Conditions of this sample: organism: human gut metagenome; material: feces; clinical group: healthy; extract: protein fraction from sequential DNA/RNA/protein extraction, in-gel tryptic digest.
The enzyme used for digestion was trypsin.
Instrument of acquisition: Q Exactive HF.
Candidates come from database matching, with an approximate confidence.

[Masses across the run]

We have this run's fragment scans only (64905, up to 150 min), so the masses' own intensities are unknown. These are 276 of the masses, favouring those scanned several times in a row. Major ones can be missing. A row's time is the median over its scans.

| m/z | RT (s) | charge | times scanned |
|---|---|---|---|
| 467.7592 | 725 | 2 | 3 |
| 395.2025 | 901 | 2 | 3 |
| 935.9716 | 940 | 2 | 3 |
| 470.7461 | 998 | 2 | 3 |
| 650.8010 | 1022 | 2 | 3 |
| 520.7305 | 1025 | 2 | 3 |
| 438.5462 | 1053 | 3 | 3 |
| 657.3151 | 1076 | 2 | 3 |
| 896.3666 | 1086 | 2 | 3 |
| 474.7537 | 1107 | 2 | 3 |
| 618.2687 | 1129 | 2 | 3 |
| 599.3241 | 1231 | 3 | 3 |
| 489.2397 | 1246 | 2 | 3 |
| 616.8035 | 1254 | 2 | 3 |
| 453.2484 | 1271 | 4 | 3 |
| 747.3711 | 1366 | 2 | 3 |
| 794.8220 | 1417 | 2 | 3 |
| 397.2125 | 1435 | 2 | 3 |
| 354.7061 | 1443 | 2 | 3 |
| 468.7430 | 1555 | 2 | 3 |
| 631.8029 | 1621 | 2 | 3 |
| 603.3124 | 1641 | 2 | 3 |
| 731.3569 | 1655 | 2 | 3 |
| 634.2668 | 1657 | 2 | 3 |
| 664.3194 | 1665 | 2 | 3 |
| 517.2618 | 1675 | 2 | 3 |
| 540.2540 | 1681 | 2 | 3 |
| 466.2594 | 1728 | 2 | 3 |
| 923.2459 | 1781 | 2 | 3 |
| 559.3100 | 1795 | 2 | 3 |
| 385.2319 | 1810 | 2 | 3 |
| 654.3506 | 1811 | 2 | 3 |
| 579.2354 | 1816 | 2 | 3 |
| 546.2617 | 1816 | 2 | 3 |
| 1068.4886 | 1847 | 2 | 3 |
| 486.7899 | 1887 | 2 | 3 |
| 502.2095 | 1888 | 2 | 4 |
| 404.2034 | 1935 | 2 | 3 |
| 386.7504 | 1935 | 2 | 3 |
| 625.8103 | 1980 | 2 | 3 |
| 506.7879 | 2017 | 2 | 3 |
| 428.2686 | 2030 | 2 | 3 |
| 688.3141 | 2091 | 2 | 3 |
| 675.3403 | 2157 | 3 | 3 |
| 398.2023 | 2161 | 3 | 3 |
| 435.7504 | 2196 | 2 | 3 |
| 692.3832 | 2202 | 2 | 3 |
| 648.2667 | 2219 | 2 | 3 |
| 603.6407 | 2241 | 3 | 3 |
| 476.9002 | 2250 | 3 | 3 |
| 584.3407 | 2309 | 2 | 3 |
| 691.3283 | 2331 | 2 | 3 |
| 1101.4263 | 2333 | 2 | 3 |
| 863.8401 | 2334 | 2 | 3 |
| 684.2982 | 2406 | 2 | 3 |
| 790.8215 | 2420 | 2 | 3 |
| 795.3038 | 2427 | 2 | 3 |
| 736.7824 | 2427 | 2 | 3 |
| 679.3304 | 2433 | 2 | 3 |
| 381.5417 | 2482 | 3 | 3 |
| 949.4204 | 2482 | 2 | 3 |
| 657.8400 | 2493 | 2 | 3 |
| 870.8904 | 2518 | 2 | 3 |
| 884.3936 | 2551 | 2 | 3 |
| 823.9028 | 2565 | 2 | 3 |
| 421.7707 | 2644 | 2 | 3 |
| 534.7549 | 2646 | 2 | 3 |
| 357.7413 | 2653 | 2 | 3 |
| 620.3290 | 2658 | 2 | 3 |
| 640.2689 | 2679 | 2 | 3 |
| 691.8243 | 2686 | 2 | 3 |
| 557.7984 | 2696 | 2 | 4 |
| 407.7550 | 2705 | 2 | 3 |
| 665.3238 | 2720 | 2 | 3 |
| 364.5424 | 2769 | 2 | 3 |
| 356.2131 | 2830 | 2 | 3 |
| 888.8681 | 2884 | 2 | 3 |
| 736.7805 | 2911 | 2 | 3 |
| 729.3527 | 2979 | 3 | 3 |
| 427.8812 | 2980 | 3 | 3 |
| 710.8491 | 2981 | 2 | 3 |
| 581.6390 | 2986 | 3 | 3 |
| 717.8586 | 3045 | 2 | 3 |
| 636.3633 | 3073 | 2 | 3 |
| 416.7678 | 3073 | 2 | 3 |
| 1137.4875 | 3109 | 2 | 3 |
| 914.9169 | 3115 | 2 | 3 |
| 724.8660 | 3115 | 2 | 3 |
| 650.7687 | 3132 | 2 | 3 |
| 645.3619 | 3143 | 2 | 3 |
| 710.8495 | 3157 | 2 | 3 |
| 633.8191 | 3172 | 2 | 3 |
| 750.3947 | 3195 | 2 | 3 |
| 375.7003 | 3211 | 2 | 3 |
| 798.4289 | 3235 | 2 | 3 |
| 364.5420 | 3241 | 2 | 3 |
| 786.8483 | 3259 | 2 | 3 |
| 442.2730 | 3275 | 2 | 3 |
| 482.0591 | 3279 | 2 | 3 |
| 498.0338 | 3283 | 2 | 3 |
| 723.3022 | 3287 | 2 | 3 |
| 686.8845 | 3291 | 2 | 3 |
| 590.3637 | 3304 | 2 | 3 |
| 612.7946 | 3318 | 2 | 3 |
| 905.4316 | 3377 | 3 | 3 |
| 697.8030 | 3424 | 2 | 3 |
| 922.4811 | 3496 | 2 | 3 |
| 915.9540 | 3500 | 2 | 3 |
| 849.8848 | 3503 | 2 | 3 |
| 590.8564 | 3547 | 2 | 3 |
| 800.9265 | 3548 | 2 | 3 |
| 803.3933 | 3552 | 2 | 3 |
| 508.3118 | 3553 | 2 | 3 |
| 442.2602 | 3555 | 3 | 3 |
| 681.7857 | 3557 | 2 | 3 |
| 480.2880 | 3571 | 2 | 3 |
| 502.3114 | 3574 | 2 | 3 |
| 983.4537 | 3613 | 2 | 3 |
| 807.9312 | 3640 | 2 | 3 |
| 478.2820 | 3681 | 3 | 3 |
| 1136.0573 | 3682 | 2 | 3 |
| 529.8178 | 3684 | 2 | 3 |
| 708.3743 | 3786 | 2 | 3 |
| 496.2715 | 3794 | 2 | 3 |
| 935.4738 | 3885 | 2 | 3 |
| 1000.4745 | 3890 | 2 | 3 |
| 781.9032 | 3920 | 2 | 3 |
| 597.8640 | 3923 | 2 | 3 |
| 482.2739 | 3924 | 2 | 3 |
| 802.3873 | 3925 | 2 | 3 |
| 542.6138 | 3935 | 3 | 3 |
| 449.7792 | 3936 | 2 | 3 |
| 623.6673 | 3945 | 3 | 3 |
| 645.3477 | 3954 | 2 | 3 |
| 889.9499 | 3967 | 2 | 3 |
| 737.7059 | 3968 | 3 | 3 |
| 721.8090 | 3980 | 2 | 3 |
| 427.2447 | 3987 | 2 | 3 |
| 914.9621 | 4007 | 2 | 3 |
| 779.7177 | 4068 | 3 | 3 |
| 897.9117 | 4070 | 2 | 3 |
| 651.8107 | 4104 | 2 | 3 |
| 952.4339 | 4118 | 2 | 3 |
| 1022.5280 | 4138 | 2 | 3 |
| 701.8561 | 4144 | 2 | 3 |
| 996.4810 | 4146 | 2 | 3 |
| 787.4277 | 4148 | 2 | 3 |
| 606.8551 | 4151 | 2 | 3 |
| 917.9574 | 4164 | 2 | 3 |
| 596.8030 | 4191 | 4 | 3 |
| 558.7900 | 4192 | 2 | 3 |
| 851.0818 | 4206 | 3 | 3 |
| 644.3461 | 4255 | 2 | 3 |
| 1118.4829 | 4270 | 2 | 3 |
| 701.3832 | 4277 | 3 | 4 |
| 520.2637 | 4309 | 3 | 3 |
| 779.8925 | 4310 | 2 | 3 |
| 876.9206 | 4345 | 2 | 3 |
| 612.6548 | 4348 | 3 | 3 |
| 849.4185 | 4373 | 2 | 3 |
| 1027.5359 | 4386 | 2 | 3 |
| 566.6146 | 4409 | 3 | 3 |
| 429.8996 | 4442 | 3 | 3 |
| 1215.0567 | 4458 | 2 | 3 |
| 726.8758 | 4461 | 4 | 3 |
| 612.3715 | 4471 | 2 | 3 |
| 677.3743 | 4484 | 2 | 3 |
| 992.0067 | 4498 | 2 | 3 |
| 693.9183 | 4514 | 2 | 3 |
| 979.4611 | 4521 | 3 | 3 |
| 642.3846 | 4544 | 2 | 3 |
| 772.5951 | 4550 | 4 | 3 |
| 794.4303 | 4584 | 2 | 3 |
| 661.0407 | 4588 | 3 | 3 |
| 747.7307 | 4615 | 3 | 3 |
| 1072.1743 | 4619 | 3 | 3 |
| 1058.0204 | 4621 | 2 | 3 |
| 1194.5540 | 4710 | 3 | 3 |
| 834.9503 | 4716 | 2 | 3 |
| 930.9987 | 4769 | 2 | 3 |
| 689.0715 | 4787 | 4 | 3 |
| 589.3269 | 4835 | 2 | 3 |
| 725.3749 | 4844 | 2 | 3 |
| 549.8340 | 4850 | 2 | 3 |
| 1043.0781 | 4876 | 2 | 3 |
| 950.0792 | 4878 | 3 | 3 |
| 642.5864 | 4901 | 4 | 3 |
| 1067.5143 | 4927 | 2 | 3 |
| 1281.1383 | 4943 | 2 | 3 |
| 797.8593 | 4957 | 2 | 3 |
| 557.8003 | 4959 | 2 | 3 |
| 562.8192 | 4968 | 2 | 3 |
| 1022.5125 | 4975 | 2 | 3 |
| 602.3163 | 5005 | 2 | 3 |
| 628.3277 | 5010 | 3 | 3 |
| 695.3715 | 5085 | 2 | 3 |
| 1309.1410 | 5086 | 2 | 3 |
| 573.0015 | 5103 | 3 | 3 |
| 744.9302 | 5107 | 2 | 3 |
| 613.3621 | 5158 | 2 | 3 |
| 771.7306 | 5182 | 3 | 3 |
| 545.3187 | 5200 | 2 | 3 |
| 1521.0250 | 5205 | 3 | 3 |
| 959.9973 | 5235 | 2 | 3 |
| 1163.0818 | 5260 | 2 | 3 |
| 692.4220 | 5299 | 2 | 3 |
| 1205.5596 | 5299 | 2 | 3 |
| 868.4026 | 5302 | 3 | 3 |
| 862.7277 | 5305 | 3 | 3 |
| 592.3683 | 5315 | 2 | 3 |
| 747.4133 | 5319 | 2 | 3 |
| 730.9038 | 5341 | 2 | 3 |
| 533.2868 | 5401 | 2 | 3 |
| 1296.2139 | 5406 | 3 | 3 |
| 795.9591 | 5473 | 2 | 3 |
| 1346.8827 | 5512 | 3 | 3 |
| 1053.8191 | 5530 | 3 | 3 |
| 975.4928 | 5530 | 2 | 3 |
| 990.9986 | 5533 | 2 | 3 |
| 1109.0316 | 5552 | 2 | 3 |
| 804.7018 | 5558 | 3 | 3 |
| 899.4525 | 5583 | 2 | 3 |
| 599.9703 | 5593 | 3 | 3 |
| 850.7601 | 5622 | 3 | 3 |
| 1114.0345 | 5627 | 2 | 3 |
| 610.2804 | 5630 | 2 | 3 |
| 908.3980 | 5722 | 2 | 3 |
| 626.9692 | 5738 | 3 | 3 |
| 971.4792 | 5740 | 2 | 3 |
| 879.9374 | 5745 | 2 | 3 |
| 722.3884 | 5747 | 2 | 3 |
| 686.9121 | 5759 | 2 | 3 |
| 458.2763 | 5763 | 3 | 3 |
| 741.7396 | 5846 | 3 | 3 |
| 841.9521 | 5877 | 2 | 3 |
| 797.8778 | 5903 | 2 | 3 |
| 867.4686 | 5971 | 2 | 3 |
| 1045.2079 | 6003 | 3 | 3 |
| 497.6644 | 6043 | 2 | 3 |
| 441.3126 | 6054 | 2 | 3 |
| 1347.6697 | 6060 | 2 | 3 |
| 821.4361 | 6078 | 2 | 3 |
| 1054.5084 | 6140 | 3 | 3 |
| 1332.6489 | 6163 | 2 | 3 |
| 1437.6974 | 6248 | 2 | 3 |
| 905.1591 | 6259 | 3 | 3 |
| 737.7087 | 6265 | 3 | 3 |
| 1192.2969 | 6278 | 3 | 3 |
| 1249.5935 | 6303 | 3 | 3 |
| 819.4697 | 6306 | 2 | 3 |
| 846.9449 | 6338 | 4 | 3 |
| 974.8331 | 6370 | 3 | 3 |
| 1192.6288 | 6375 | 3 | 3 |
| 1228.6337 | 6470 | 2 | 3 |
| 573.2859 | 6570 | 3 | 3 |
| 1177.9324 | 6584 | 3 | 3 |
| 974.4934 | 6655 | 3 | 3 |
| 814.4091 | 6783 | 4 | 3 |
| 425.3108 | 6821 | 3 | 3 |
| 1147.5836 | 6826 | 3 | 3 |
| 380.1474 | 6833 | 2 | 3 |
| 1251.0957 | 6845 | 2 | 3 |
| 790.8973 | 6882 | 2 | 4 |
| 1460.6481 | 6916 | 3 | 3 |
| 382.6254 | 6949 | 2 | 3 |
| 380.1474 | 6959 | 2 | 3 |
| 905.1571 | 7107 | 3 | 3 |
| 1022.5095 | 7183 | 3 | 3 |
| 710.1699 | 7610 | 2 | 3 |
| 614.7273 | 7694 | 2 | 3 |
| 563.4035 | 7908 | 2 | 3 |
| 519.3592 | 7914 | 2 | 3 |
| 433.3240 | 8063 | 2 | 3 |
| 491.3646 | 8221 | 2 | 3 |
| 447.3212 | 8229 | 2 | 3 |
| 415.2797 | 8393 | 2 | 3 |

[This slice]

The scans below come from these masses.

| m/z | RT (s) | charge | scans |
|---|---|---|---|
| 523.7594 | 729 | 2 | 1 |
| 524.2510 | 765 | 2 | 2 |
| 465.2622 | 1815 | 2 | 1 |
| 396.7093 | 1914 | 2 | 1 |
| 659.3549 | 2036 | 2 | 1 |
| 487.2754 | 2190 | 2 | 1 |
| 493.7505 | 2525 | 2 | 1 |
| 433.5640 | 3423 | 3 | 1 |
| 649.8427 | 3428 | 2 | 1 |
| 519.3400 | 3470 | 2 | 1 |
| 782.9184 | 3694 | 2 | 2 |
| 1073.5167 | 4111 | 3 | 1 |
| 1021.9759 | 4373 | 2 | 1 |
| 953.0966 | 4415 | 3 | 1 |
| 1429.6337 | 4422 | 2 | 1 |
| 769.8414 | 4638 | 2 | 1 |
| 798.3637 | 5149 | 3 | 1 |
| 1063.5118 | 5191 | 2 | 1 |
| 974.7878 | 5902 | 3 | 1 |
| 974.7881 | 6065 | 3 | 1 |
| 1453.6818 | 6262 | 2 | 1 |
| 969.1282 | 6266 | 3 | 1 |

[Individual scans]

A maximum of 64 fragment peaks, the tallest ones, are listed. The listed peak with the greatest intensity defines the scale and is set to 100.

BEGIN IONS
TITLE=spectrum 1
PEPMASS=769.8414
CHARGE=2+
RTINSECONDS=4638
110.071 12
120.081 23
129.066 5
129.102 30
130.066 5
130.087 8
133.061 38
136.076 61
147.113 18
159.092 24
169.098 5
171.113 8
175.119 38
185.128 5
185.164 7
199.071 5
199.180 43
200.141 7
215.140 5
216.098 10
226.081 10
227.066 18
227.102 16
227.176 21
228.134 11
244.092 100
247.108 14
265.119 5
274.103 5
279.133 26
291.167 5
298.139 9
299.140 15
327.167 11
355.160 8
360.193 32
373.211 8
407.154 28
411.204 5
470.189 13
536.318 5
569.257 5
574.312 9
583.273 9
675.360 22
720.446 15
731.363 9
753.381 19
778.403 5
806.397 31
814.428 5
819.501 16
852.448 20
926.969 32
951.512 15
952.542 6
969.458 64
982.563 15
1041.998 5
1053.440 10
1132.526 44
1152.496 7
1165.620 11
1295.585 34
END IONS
Ranking:
* DQYYYMTNWVR, confident
Ion assignments: 136.076 [imm. Y], 159.092 [imm. W], 175.119 [y1], 216.098 [a2], 226.081 [b2-H2O], 227.066 [b2-NH3], 244.092 [b2], 407.154 [b3], 574.312 [y4], 675.360 [y5], 806.397 [y6], 969.458 [y7], 1132.526 [y8], 1295.585 [y9]

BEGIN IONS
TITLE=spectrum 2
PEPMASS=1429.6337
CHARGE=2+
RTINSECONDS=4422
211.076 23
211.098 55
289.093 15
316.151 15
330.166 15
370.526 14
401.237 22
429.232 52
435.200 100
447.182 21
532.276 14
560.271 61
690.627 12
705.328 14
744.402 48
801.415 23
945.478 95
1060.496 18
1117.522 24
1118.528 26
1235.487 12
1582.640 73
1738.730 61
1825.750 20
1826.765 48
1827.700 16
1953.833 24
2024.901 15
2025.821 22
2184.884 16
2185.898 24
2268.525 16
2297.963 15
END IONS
Ranking:
* ITDVMIC[Carbamidomethyl]AGASGVSSC[Carbamidomethyl]MGDSGGPLVC[Carbamidomethyl]QK as its M+1 isotope, confident
Ion assignments: 289.093 [C[Carbamidomethyl]Q internal], 316.151 [TDV internal], 330.166 [b3], 401.237 [a4], 429.232 [b4], 435.200 [y3], 532.276 [a5], 560.271 [b5], 744.402 [y6], 801.415 [y7], 945.478 [y9], 1060.496 [y10], 1117.522 [y11], 1118.528 [y11 13C], 1582.640 [y15], 1738.730 [y17], 1825.750 [y18], 1826.765 [y18 13C], 1953.833 [y20], 2024.901 [y21], 2184.884 [y22], 2185.898 [y22 13C], 2297.963 [y23]

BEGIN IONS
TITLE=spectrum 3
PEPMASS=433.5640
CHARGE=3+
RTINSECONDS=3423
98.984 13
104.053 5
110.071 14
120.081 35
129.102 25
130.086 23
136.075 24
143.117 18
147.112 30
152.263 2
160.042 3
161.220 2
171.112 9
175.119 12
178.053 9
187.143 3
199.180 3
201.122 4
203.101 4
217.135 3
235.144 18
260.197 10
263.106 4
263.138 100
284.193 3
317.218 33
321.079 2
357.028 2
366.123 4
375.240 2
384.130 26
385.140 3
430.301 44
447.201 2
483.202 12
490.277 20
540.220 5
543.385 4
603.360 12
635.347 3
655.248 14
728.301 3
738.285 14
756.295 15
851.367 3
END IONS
Ranking:
* DMHVGDTIIGIK, confident
Ion assignments: 104.053 [imm. M], 110.071 [imm. H], 129.102 [y1-H2O], 130.086 [y1-NH3], 143.117 [IG-CO internal], 147.112 [y1], 171.112 [IG internal], 260.197 [y2], 317.218 [y3], 366.123 [b3-H2O], 384.130 [b3], 430.301 [y4], 483.202 [b4], 540.220 [b5], 543.385 [y5], 655.248 [b6], 728.301 [a7], 738.285 [b7-H2O], 756.295 [b7], 851.367 [b8-H2O]

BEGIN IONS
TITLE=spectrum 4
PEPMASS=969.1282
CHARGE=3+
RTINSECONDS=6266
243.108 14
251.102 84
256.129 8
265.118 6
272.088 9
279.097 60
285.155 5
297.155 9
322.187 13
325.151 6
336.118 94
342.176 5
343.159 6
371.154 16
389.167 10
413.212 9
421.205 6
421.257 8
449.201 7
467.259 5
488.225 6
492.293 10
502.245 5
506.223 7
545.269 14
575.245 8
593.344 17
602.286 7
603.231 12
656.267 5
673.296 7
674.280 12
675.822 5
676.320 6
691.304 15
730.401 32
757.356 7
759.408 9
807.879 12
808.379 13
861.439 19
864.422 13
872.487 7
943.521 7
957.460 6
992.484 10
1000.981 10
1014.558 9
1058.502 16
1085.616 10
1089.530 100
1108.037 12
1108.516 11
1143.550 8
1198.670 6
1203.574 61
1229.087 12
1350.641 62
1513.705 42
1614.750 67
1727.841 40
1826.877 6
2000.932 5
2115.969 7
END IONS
Ranking:
* DYGLGNAVDSSVITYFNPMMHTAVFR, confident
Ion assignments: 243.108 [GNA internal], 251.102 [a2], 265.118 [TY internal], 279.097 [b2], 285.155 [LGN internal], 322.187 [y2], 336.118 [b3], 342.176 [GLGN internal], 389.167 [VDSS internal], 421.205 [a4], 421.257 [y3], 449.201 [b4], 488.225 [y8-NH3²⁺], 492.293 [y4], 506.223 [b5], 545.269 [y9²⁺], 593.344 [y5], 602.286 [y10²⁺], 673.296 [b7-H2O], 674.280 [b7-NH3], 675.822 [y11²⁺], 676.320 [y11²⁺ 13C], 691.304 [b7], 730.401 [y6], 757.356 [y12²⁺], 807.879 [y13²⁺], 808.379 [y13²⁺ 13C], 861.439 [y7], 864.422 [y14²⁺], 957.460 [y16²⁺], 992.484 [y8], 1000.981 [y17²⁺], 1058.502 [y18²⁺], 1089.530 [y9], 1108.037 [y19²⁺], 1143.550 [y20²⁺], 1203.574 [y10], 1229.087 [y22²⁺], 1350.641 [y11], 1513.705 [y12], 1614.750 [y13], 1727.841 [y14]

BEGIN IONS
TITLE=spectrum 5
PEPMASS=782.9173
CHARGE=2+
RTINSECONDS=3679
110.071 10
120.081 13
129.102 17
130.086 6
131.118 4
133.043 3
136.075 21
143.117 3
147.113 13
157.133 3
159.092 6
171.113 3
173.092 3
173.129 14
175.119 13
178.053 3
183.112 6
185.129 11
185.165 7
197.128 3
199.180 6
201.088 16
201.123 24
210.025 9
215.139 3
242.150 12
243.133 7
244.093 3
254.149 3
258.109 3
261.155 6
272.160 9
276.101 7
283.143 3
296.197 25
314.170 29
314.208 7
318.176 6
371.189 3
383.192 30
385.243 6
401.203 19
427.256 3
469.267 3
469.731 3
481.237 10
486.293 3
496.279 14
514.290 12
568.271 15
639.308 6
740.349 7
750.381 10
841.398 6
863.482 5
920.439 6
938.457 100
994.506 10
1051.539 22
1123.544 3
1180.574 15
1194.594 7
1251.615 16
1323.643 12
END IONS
Ranking:
* ISIAELPTTASYGNK, confident
Ion assignments: 129.102 [y1-H2O], 130.086 [y1-NH3], 136.075 [imm. Y], 147.113 [y1], 157.133 [IA-CO internal], 173.092 [TA internal], 173.129 [a2], 183.112 [b2-H2O], 185.129 [IA internal], 201.088 [AE internal], 201.123 [b2], 215.139 [EL-CO internal], 243.133 [EL internal], 254.149 [SIA-H2O internal], 261.155 [y2], 272.160 [SIA internal], 296.197 [b3-H2O], 314.170 [IAE internal], 314.208 [b3], 318.176 [y3], 371.189 [PTTA internal], 385.243 [b4], 401.203 [SIAE internal], 427.256 [IAEL internal], 469.731 [y9²⁺], 481.237 [y4], 486.293 [a5], 496.279 [b5-H2O], 514.290 [b5], 568.271 [y5], 639.308 [y6], 740.349 [y7], 841.398 [y8], 920.439 [y9-H2O], 938.457 [y9], 1051.539 [y10], 1180.574 [y11], 1251.615 [y12]

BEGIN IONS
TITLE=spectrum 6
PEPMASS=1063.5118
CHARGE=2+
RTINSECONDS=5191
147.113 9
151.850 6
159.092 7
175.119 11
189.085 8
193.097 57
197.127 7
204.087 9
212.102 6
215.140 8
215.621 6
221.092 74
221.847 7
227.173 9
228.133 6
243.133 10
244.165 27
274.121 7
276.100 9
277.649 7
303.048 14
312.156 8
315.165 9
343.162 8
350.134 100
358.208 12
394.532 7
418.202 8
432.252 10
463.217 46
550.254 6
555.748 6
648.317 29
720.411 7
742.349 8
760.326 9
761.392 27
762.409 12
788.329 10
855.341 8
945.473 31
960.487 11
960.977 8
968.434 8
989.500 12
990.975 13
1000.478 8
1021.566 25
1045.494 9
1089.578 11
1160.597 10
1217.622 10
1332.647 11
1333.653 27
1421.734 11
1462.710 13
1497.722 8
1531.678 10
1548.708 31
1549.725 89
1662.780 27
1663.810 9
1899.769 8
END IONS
Ranking:
* GYELISEDEVDIISESTPK as its M+2 isotope, confident
Ion assignments: 147.113 [y1], 189.085 [ST internal], 193.097 [a2], 215.140 [EL-CO internal], 221.092 [b2], 227.173 [LI internal], 243.133 [EL internal], 244.165 [y2], 350.134 [b3], 432.252 [y4], 463.217 [b4], 648.317 [y6], 761.392 [y7], 989.500 [y9], 1217.622 [y11], 1332.647 [y12], 1333.653 [y12 13C], 1531.678 [y14-NH3], 1548.708 [y14]

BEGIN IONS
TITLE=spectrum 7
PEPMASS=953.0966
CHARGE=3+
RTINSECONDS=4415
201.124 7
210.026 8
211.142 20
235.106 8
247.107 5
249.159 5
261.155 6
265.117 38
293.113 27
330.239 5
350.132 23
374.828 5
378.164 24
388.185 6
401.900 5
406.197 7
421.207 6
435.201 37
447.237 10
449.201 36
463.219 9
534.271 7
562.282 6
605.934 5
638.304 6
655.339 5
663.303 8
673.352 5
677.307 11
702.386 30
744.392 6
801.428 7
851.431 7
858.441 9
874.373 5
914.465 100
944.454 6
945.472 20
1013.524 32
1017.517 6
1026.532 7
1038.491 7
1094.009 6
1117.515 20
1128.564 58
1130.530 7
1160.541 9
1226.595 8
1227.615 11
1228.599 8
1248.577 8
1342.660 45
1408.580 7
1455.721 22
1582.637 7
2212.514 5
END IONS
Ranking:
* ITDVMIC[Carbamidomethyl]AGASGVSSC[Carbamidomethyl]MGDSGGPLVC[Carbamidomethyl]QK, probable
Ion assignments: 421.207 [y8-NH3²⁺], 435.201 [y3], 534.271 [y4], 655.339 [b6-H2O], 673.352 [b6], 744.392 [y6], 801.428 [y7], 858.441 [y8], 945.472 [y9], 1117.515 [y11], 1248.577 [y12], 1408.580 [y13], 1582.637 [y15]

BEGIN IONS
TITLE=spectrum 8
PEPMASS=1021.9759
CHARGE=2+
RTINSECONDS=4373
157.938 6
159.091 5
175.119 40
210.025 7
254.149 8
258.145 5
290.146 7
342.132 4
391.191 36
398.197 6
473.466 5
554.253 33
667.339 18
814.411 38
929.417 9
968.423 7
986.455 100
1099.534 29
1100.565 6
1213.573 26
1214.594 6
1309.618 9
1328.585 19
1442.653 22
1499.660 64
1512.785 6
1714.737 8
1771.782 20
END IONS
Ranking:
* ASIGSQGNDNIGDFLYTDR, confident
Ion assignments: 175.119 [y1], 254.149 [b3-H2O], 258.145 [SIG internal], 290.146 [y2], 391.191 [y3], 398.197 [b5-H2O], 554.253 [y4], 667.339 [y5], 814.411 [y6], 986.455 [y8], 1099.534 [y9], 1213.573 [y10], 1442.653 [y12], 1499.660 [y13], 1714.737 [y15], 1771.782 [y16]

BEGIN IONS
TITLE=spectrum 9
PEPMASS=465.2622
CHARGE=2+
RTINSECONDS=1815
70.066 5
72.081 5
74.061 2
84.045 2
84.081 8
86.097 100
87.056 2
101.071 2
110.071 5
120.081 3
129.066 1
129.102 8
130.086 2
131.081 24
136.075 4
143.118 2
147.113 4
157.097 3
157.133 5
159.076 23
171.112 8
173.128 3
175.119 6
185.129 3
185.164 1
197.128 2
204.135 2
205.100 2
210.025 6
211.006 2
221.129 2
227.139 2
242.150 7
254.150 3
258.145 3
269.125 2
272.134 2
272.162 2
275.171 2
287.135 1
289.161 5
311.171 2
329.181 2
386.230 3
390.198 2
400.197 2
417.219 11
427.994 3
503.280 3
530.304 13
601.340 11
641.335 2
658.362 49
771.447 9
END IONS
Ranking:
* SALGAIQNR, confident
Ion assignments: 84.045 [imm. Q-NH3], 86.097 [imm. L/I], 87.056 [imm. N], 101.071 [imm. Q], 129.066 [GA internal], 131.081 [a2], 143.118 [LG-CO internal], 157.133 [AL-CO internal], 159.076 [b2], 171.112 [LG internal], 175.119 [y1], 185.129 [AL internal], 242.150 [IQ internal], 254.150 [b3-H2O], 272.134 [y2-NH3], 272.162 [b3], 289.161 [y2], 311.171 [b4-H2O], 329.181 [b4], 386.230 [y7²⁺], 400.197 [y3-NH3], 417.219 [y3], 530.304 [y4], 601.340 [y5], 641.335 [y6-NH3], 658.362 [y6], 771.447 [y7]

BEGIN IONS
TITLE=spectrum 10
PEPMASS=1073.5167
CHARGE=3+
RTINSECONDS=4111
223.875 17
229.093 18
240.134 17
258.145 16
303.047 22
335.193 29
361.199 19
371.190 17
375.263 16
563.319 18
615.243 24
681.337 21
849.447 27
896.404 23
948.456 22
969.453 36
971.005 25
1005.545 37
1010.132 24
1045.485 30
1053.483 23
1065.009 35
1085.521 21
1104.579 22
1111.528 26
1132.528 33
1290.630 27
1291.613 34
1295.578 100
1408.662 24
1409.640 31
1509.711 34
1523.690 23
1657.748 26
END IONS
Ranking:
* TAPDSWEKPVPNHTFTIYYYNEDLSTK as its M+2 isotope, probable
Ion assignments: 335.193 [y3], 615.243 [PDSWE internal], 969.453 [y8], 1295.578 [y10], 1408.662 [y11], 1509.711 [y12]

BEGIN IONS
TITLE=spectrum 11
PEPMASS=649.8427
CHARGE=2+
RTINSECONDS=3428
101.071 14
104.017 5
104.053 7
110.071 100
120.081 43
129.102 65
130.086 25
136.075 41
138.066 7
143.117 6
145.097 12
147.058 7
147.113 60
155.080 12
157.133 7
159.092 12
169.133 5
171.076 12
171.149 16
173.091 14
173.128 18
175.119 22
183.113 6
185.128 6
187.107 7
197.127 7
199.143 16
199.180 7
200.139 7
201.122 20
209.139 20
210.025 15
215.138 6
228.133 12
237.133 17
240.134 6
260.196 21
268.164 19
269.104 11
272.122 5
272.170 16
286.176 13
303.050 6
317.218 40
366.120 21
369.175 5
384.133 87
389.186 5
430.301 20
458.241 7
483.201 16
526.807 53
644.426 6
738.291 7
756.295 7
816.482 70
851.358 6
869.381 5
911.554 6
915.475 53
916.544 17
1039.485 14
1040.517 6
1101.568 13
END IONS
Same neutral mass as scan 3, at another charge and at about the same time. The peaks in common include that scan's b3, b4, b7, y1, y2, y3 and y4.
Ranking:
* DMHVGDTIIGIK, confident
Ion assignments: 104.053 [imm. M], 110.071 [imm. H], 129.102 [y1-H2O], 130.086 [y1-NH3], 147.113 [y1], 197.127 [TI-H2O internal], 209.139 [HV-CO internal], 215.138 [TI internal], 237.133 [HV internal], 260.196 [y2], 269.104 [MH internal], 272.122 [VGD internal], 317.218 [y3], 366.120 [b3-H2O], 384.133 [b3], 430.301 [y4], 483.201 [b4], 526.807 [y10²⁺], 644.426 [y6], 738.291 [b7-H2O], 756.295 [b7], 816.482 [y8], 869.381 [b8], 1039.485 [b10]

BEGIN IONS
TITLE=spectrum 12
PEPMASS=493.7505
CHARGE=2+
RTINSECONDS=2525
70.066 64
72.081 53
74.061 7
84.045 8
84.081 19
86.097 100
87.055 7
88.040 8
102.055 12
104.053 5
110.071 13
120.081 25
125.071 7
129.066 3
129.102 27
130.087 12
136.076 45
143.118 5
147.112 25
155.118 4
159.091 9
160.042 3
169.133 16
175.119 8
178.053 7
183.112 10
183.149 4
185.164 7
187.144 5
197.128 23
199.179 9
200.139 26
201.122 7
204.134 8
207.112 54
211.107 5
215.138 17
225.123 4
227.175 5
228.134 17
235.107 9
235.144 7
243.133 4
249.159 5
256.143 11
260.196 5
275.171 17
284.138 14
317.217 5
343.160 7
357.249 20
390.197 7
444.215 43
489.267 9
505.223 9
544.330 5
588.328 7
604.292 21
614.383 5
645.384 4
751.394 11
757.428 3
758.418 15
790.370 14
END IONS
Ranking:
* VPWVDDAGK, confident
Ion assignments: 70.066 [imm. P], 72.081 [imm. V], 84.081 [imm. K-NH3], 88.040 [imm. D], 129.102 [y1-H2O], 130.087 [y1-NH3], 147.112 [y1], 159.091 [imm. W], 169.133 [a2], 197.128 [b2], 204.134 [y2], 275.171 [y3], 390.197 [y4], 444.215 [y8²⁺], 505.223 [y5], 604.292 [y6], 790.370 [y7]

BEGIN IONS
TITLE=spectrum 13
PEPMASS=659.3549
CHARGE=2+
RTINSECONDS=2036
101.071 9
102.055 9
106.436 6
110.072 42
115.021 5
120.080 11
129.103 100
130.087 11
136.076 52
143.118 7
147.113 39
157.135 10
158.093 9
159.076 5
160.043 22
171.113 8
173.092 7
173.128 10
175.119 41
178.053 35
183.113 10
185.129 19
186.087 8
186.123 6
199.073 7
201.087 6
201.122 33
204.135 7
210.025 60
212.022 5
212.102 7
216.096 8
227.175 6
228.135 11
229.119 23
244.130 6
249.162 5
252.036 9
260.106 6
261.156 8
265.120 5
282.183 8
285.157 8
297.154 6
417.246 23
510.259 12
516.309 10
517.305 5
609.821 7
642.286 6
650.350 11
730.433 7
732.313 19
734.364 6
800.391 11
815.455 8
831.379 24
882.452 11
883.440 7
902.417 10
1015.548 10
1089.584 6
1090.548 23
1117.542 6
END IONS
Ranking:
* IDSGSQTIVGVNK, probable
Ion assignments: 101.071 [imm. Q], 129.103 [y1-H2O], 130.087 [y1-NH3], 147.113 [y1], 201.122 [a2], 229.119 [b2], 244.130 [y2-NH3], 261.156 [y2], 417.246 [y4], 516.309 [y5], 650.350 [parent-H2O²⁺], 1089.584 [y11]

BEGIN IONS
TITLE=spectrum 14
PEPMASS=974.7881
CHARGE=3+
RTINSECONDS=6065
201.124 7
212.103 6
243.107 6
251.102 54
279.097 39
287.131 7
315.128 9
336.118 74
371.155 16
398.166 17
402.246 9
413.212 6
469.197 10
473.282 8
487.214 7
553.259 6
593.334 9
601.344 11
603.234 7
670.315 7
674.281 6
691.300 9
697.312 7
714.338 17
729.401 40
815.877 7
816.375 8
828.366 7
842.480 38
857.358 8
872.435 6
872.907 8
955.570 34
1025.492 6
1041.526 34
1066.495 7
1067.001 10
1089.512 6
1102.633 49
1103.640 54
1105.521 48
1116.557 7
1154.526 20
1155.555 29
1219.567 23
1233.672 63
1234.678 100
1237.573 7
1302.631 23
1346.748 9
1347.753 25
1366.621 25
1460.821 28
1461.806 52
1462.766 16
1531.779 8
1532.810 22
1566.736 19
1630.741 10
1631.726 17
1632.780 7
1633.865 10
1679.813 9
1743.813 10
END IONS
Ranking:
* DYGLGNAVDSSVITYFNPMM[Oxidation]HTAVFR as its M+1 isotope, possible
* DYGLGNAVDSSVITYFNPM[Oxidation]MHTAVFR as its M+1 isotope, unlikely
* DYGLGN[Deamidated]AVDSSVITYFNPM[Oxidation]MHTAVFR, unlikely
Ion assignments, assuming the first: 243.107 [GNA internal], 251.102 [a2], 279.097 [b2], 336.118 [b3], 553.259 [y9²⁺], 593.334 [y5], 603.234 [b6-NH3], 674.281 [b7-NH3], 691.300 [b7], 815.877 [y13²⁺], 816.375 [y13²⁺ 13C], 872.435 [y14²⁺], 1041.526 [y9-CH4SO], 1066.495 [y18²⁺], 1067.001 [y18²⁺ 13C], 1105.521 [y9], 1219.567 [y10], 1302.631 [y11-CH4SO], 1366.621 [y11], 1566.736 [y13-CH4SO], 1630.741 [y13], 1743.813 [y14]

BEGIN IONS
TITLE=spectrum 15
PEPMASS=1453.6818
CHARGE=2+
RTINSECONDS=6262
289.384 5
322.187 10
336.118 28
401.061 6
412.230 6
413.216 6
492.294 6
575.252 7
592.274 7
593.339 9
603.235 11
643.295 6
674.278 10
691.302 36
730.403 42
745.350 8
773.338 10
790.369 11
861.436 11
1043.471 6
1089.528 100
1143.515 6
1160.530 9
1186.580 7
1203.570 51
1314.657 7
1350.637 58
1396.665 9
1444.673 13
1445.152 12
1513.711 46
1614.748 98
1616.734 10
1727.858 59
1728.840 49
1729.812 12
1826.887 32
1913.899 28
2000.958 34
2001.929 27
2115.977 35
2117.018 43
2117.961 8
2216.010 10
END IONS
Ranking:
* DYGLGNAVDSSVITYFNPMMHTAVFR as its M+1 isotope, confident
Ion assignments: 322.187 [y2], 336.118 [b3], 492.294 [y4], 593.339 [y5], 603.235 [b6-NH3], 674.278 [b7-NH3], 691.302 [b7], 730.403 [y6], 773.338 [b8-NH3], 790.369 [b8], 861.436 [y7], 1089.528 [y9], 1160.530 [b12-H2O], 1203.570 [y10], 1350.637 [y11], 1444.673 [parent-NH3²⁺], 1513.711 [y12], 1614.748 [y13], 1727.858 [y14], 1826.887 [y15], 1913.899 [b18], 2000.958 [y17], 2115.977 [y18]

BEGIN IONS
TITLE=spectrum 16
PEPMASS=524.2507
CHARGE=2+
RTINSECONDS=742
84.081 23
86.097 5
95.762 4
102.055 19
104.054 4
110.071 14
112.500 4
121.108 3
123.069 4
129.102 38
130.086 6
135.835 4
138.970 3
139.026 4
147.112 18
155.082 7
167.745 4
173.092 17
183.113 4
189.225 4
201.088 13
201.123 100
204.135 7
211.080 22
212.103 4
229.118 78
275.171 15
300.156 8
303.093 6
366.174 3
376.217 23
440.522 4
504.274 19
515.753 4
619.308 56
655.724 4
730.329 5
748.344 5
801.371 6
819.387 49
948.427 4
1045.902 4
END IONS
Ranking:
* VEAEN[Deamidated]GATAGK, confident
Ion assignments: 84.081 [imm. K-NH3], 102.055 [imm. E], 129.102 [y1-H2O], 130.086 [y1-NH3], 147.112 [y1], 155.082 [AT-H2O internal], 173.092 [AT internal], 201.088 [EA internal], 201.123 [a2], 204.135 [y2], 229.118 [b2], 275.171 [y3], 300.156 [b3], 376.217 [y4], 504.274 [y6], 619.308 [y7], 730.329 [y8-H2O], 748.344 [y8], 801.371 [y9-H2O], 819.387 [y9], 948.427 [y10]

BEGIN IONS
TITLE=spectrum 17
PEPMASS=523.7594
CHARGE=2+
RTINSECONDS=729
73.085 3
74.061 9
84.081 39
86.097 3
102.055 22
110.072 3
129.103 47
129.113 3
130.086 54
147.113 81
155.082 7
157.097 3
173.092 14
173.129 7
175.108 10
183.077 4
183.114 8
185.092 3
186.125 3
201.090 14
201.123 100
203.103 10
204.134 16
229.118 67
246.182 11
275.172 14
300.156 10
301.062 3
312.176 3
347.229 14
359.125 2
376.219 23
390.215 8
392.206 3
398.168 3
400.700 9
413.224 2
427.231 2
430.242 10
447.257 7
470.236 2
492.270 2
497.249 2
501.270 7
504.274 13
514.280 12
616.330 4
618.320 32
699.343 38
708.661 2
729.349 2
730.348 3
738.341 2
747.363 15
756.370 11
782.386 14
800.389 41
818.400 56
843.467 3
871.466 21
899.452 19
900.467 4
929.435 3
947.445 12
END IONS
Compared with scan 16, the neutral mass is about 0.98 Da lighter. Recurring here: scan 16's b2, b3, y1, y2, y3, y4 and y6. Shifted by that mass: that scan's y7 to 618.320, y8 to 747.363, y9 to 818.400, y10 to 947.445.
Ranking:
* VEAENGATAGK, confident
Ion assignments: 74.061 [imm. T], 84.081 [imm. K-NH3], 102.055 [imm. E], 129.103 [y1-H2O], 130.086 [y1-NH3], 147.113 [y1], 155.082 [AT-H2O internal], 173.092 [AT internal], 186.125 [y2-H2O], 201.123 [a2], 204.134 [y2], 229.118 [b2], 275.172 [y3], 300.156 [b3], 376.219 [y4], 400.700 [y9-H2O²⁺], 447.257 [y5], 504.274 [y6], 618.320 [y7], 729.349 [y8-H2O], 747.363 [y8], 800.389 [y9-H2O], 818.400 [y9], 929.435 [y10-H2O], 947.445 [y10]

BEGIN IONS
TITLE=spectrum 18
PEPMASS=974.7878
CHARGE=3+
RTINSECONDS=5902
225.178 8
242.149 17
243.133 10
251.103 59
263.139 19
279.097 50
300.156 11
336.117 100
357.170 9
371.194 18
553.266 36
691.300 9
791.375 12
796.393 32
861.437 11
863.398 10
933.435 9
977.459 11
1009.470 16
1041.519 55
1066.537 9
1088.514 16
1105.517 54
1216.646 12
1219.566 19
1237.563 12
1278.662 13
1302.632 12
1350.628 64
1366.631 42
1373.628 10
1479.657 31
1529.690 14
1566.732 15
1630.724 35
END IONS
Ranking:
* DYGLGNAVDSSVITYFNPM[Oxidation]MHTAVFR as its M+1 isotope, possible
* DYGLGN[Deamidated]AVDSSVITYFNPM[Oxidation]MHTAVFR, unlikely
* DYGLGNAVDSSVITYFNPMM[Oxidation]HTAVFR as its M+1 isotope, unlikely
Ion assignments, assuming the first: 251.103 [a2], 279.097 [b2], 336.117 [b3], 553.266 [y9²⁺], 691.300 [b7], 861.437 [y7], 1041.519 [y9-CH4SO], 1105.517 [y9], 1219.566 [y10], 1302.632 [y11-CH4SO], 1366.631 [y11], 1529.690 [y12], 1630.724 [y13]

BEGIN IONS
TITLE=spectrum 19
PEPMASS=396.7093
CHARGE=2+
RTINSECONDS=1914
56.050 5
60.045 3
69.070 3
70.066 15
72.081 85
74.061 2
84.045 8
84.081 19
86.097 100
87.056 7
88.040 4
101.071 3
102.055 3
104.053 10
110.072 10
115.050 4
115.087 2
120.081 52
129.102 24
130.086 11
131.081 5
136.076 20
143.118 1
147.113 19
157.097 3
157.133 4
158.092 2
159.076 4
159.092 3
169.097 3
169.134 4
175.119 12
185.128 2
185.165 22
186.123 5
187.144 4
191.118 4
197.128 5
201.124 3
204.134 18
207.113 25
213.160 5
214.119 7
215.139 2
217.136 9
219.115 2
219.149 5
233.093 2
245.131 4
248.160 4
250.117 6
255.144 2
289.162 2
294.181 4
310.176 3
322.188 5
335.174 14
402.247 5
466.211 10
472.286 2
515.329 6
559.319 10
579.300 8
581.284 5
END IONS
Ranking:
* GGVIMMGK, confident
Ion assignments: 72.081 [imm. V], 84.081 [imm. K-NH3], 86.097 [imm. L/I], 87.056 [a2], 104.053 [imm. M], 115.050 [b2], 129.102 [y1-H2O], 130.086 [y1-NH3], 147.113 [y1], 157.097 [GV internal], 185.165 [VI-CO internal], 186.123 [a3], 204.134 [y2], 213.160 [VI internal], 214.119 [b3], 217.136 [IM-CO internal], 245.131 [IM internal], 335.174 [y3], 466.211 [y4], 579.300 [y5]

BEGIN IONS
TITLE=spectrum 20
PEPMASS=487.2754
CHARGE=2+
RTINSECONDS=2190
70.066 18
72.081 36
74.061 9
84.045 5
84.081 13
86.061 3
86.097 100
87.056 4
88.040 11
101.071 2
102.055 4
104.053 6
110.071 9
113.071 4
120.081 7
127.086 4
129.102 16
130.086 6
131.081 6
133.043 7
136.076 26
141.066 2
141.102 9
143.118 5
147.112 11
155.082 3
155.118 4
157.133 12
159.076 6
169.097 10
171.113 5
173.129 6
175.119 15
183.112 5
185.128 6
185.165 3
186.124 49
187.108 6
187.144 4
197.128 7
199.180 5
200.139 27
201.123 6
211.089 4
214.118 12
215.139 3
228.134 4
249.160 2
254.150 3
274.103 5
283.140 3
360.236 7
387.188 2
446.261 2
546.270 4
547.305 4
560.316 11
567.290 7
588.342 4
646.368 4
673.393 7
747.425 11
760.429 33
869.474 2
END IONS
Ranking:
* NVSISNIAR, probable
Ion assignments: 72.081 [imm. V], 86.097 [imm. L/I], 87.056 [a1], 157.133 [IA-CO internal], 169.097 [VS-H2O internal], 173.129 [SI-CO internal], 175.119 [y1], 183.112 [SI-H2O internal], 185.128 [IA internal], 186.124 [a2], 187.108 [VS internal], 200.139 [NI-CO internal], 201.123 [SI internal], 214.118 [b2], 228.134 [NI internal], 283.140 [b3-H2O], 560.316 [y5], 673.393 [y6], 760.429 [y7]

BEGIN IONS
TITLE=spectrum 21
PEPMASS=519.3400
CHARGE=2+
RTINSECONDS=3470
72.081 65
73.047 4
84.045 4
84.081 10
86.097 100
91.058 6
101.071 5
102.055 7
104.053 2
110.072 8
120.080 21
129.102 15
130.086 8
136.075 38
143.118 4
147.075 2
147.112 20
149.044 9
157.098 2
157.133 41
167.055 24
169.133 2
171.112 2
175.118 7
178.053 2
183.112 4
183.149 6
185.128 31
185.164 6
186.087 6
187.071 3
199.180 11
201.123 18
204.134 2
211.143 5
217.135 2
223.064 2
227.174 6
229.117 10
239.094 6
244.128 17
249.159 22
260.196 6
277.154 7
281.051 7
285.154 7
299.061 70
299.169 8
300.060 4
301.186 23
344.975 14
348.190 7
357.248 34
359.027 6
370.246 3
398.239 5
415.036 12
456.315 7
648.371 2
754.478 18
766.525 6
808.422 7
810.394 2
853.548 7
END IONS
Ranking:
* ALVGQIVPIK, confident
Ion assignments: 72.081 [imm. V], 84.045 [imm. Q-NH3], 84.081 [imm. K-NH3], 86.097 [imm. L/I], 101.071 [imm. Q], 129.102 [y1-H2O], 130.086 [y1-NH3], 147.112 [y1], 157.098 [VG internal], 157.133 [a2], 183.149 [PI-CO internal], 185.128 [b2], 186.087 [GQ internal], 211.143 [PI internal], 260.196 [y2], 285.154 [VGQ internal], 299.169 [GQI internal], 357.248 [y3], 398.239 [LVGQ internal], 456.315 [y4], 754.478 [y7], 853.548 [y8]

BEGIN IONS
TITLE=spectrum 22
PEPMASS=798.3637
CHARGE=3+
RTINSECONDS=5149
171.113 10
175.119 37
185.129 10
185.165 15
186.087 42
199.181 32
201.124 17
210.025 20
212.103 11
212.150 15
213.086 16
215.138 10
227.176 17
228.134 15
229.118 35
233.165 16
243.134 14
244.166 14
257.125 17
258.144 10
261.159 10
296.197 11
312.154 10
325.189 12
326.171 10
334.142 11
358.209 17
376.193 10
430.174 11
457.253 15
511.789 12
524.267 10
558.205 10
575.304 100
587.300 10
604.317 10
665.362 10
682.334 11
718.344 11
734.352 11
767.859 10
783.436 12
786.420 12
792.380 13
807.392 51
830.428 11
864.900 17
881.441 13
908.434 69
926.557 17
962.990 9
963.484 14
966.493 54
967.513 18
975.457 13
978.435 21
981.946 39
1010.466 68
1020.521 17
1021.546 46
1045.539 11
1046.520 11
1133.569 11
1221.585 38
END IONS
Ranking:
* ADWGFSDFAMDYRPTLSGAER as its M+1 isotope, probable
Ion assignments: 175.119 [y1], 258.144 [LSG internal], 334.142 [DFA internal], 430.174 [b4], 575.304 [y10²⁺], 807.392 [y14²⁺], 830.428 [y8], 864.900 [y15²⁺], 908.434 [y16²⁺], 981.946 [y17²⁺], 1010.466 [y18²⁺]

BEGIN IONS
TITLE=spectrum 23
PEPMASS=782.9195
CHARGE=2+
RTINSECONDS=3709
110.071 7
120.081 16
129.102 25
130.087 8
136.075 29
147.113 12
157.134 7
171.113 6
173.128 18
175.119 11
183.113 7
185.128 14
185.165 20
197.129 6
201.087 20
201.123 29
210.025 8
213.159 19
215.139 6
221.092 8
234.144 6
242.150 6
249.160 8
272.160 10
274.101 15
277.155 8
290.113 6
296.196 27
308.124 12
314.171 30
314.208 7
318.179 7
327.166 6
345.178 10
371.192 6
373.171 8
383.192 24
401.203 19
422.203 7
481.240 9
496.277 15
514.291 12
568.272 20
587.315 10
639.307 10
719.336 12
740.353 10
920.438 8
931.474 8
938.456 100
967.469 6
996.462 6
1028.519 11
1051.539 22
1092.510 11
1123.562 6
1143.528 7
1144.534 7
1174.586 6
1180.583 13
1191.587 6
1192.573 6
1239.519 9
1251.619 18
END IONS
Same precursor as scan 5. The peaks in common include that scan's y4, y5, y6, y7, y9, y10, y11 and y12.
Ranking:
* ISIAELPTTASYGNK, probable
Ion assignments: 129.102 [y1-H2O], 130.087 [y1-NH3], 136.075 [imm. Y], 147.113 [y1], 157.134 [IA-CO internal], 173.128 [a2], 183.113 [b2-H2O], 185.128 [IA internal], 201.087 [AE internal], 201.123 [b2], 221.092 [YG internal], 272.160 [SIA internal], 290.113 [SYG-H2O internal], 296.196 [b3-H2O], 308.124 [SYG internal], 314.171 [IAE internal], 314.208 [b3], 318.179 [y3], 371.192 [PTTA internal], 401.203 [SIAE internal], 481.240 [y4], 496.277 [b5-H2O], 514.291 [b5], 568.272 [y5], 639.307 [y6], 740.353 [y7], 920.438 [y9-H2O], 938.456 [y9], 1051.539 [y10], 1180.583 [y11], 1251.619 [y12]

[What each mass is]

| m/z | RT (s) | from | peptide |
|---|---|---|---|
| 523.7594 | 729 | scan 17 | VEAENGATAGK |
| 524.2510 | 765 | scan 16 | VEAEN[Deamidated]GATAGK |
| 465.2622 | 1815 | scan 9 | SALGAIQNR |
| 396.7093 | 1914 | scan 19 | GGVIMMGK |
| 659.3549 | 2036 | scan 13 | IDSGSQTIVGVNK |
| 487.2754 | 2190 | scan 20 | NVSISNIAR |
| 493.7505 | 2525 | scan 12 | VPWVDDAGK |
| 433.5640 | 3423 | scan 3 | DMHVGDTIIGIK |
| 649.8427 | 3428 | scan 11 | DMHVGDTIIGIK |
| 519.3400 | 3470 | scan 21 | ALVGQIVPIK |
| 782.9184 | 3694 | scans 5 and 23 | ISIAELPTTASYGNK |
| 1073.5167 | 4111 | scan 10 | TAPDSWEKPVPNHTFTIYYYNEDLSTK as its M+2 isotope |
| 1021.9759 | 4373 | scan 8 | ASIGSQGNDNIGDFLYTDR |
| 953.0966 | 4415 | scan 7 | ITDVMIC[Carbamidomethyl]AGASGVSSC[Carbamidomethyl]MGDSGGPLVC[Carbamidomethyl]QK |
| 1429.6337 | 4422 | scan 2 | ITDVMIC[Carbamidomethyl]AGASGVSSC[Carbamidomethyl]MGDSGGPLVC[Carbamidomethyl]QK as its M+1 isotope |
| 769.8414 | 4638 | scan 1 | DQYYYMTNWVR |
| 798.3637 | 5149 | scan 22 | ADWGFSDFAMDYRPTLSGAER as its M+1 isotope |
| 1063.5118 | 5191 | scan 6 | GYELISEDEVDIISESTPK as its M+2 isotope |
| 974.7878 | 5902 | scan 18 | DYGLGNAVDSSVITYFNPM[Oxidation]MHTAVFR as its M+1 isotope (modification uncertain) |
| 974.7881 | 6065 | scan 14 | DYGLGNAVDSSVITYFNPMM[Oxidation]HTAVFR as its M+1 isotope (modification uncertain) |
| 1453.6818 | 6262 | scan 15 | DYGLGNAVDSSVITYFNPMMHTAVFR as its M+1 isotope |
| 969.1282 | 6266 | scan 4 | DYGLGNAVDSSVITYFNPMMHTAVFR |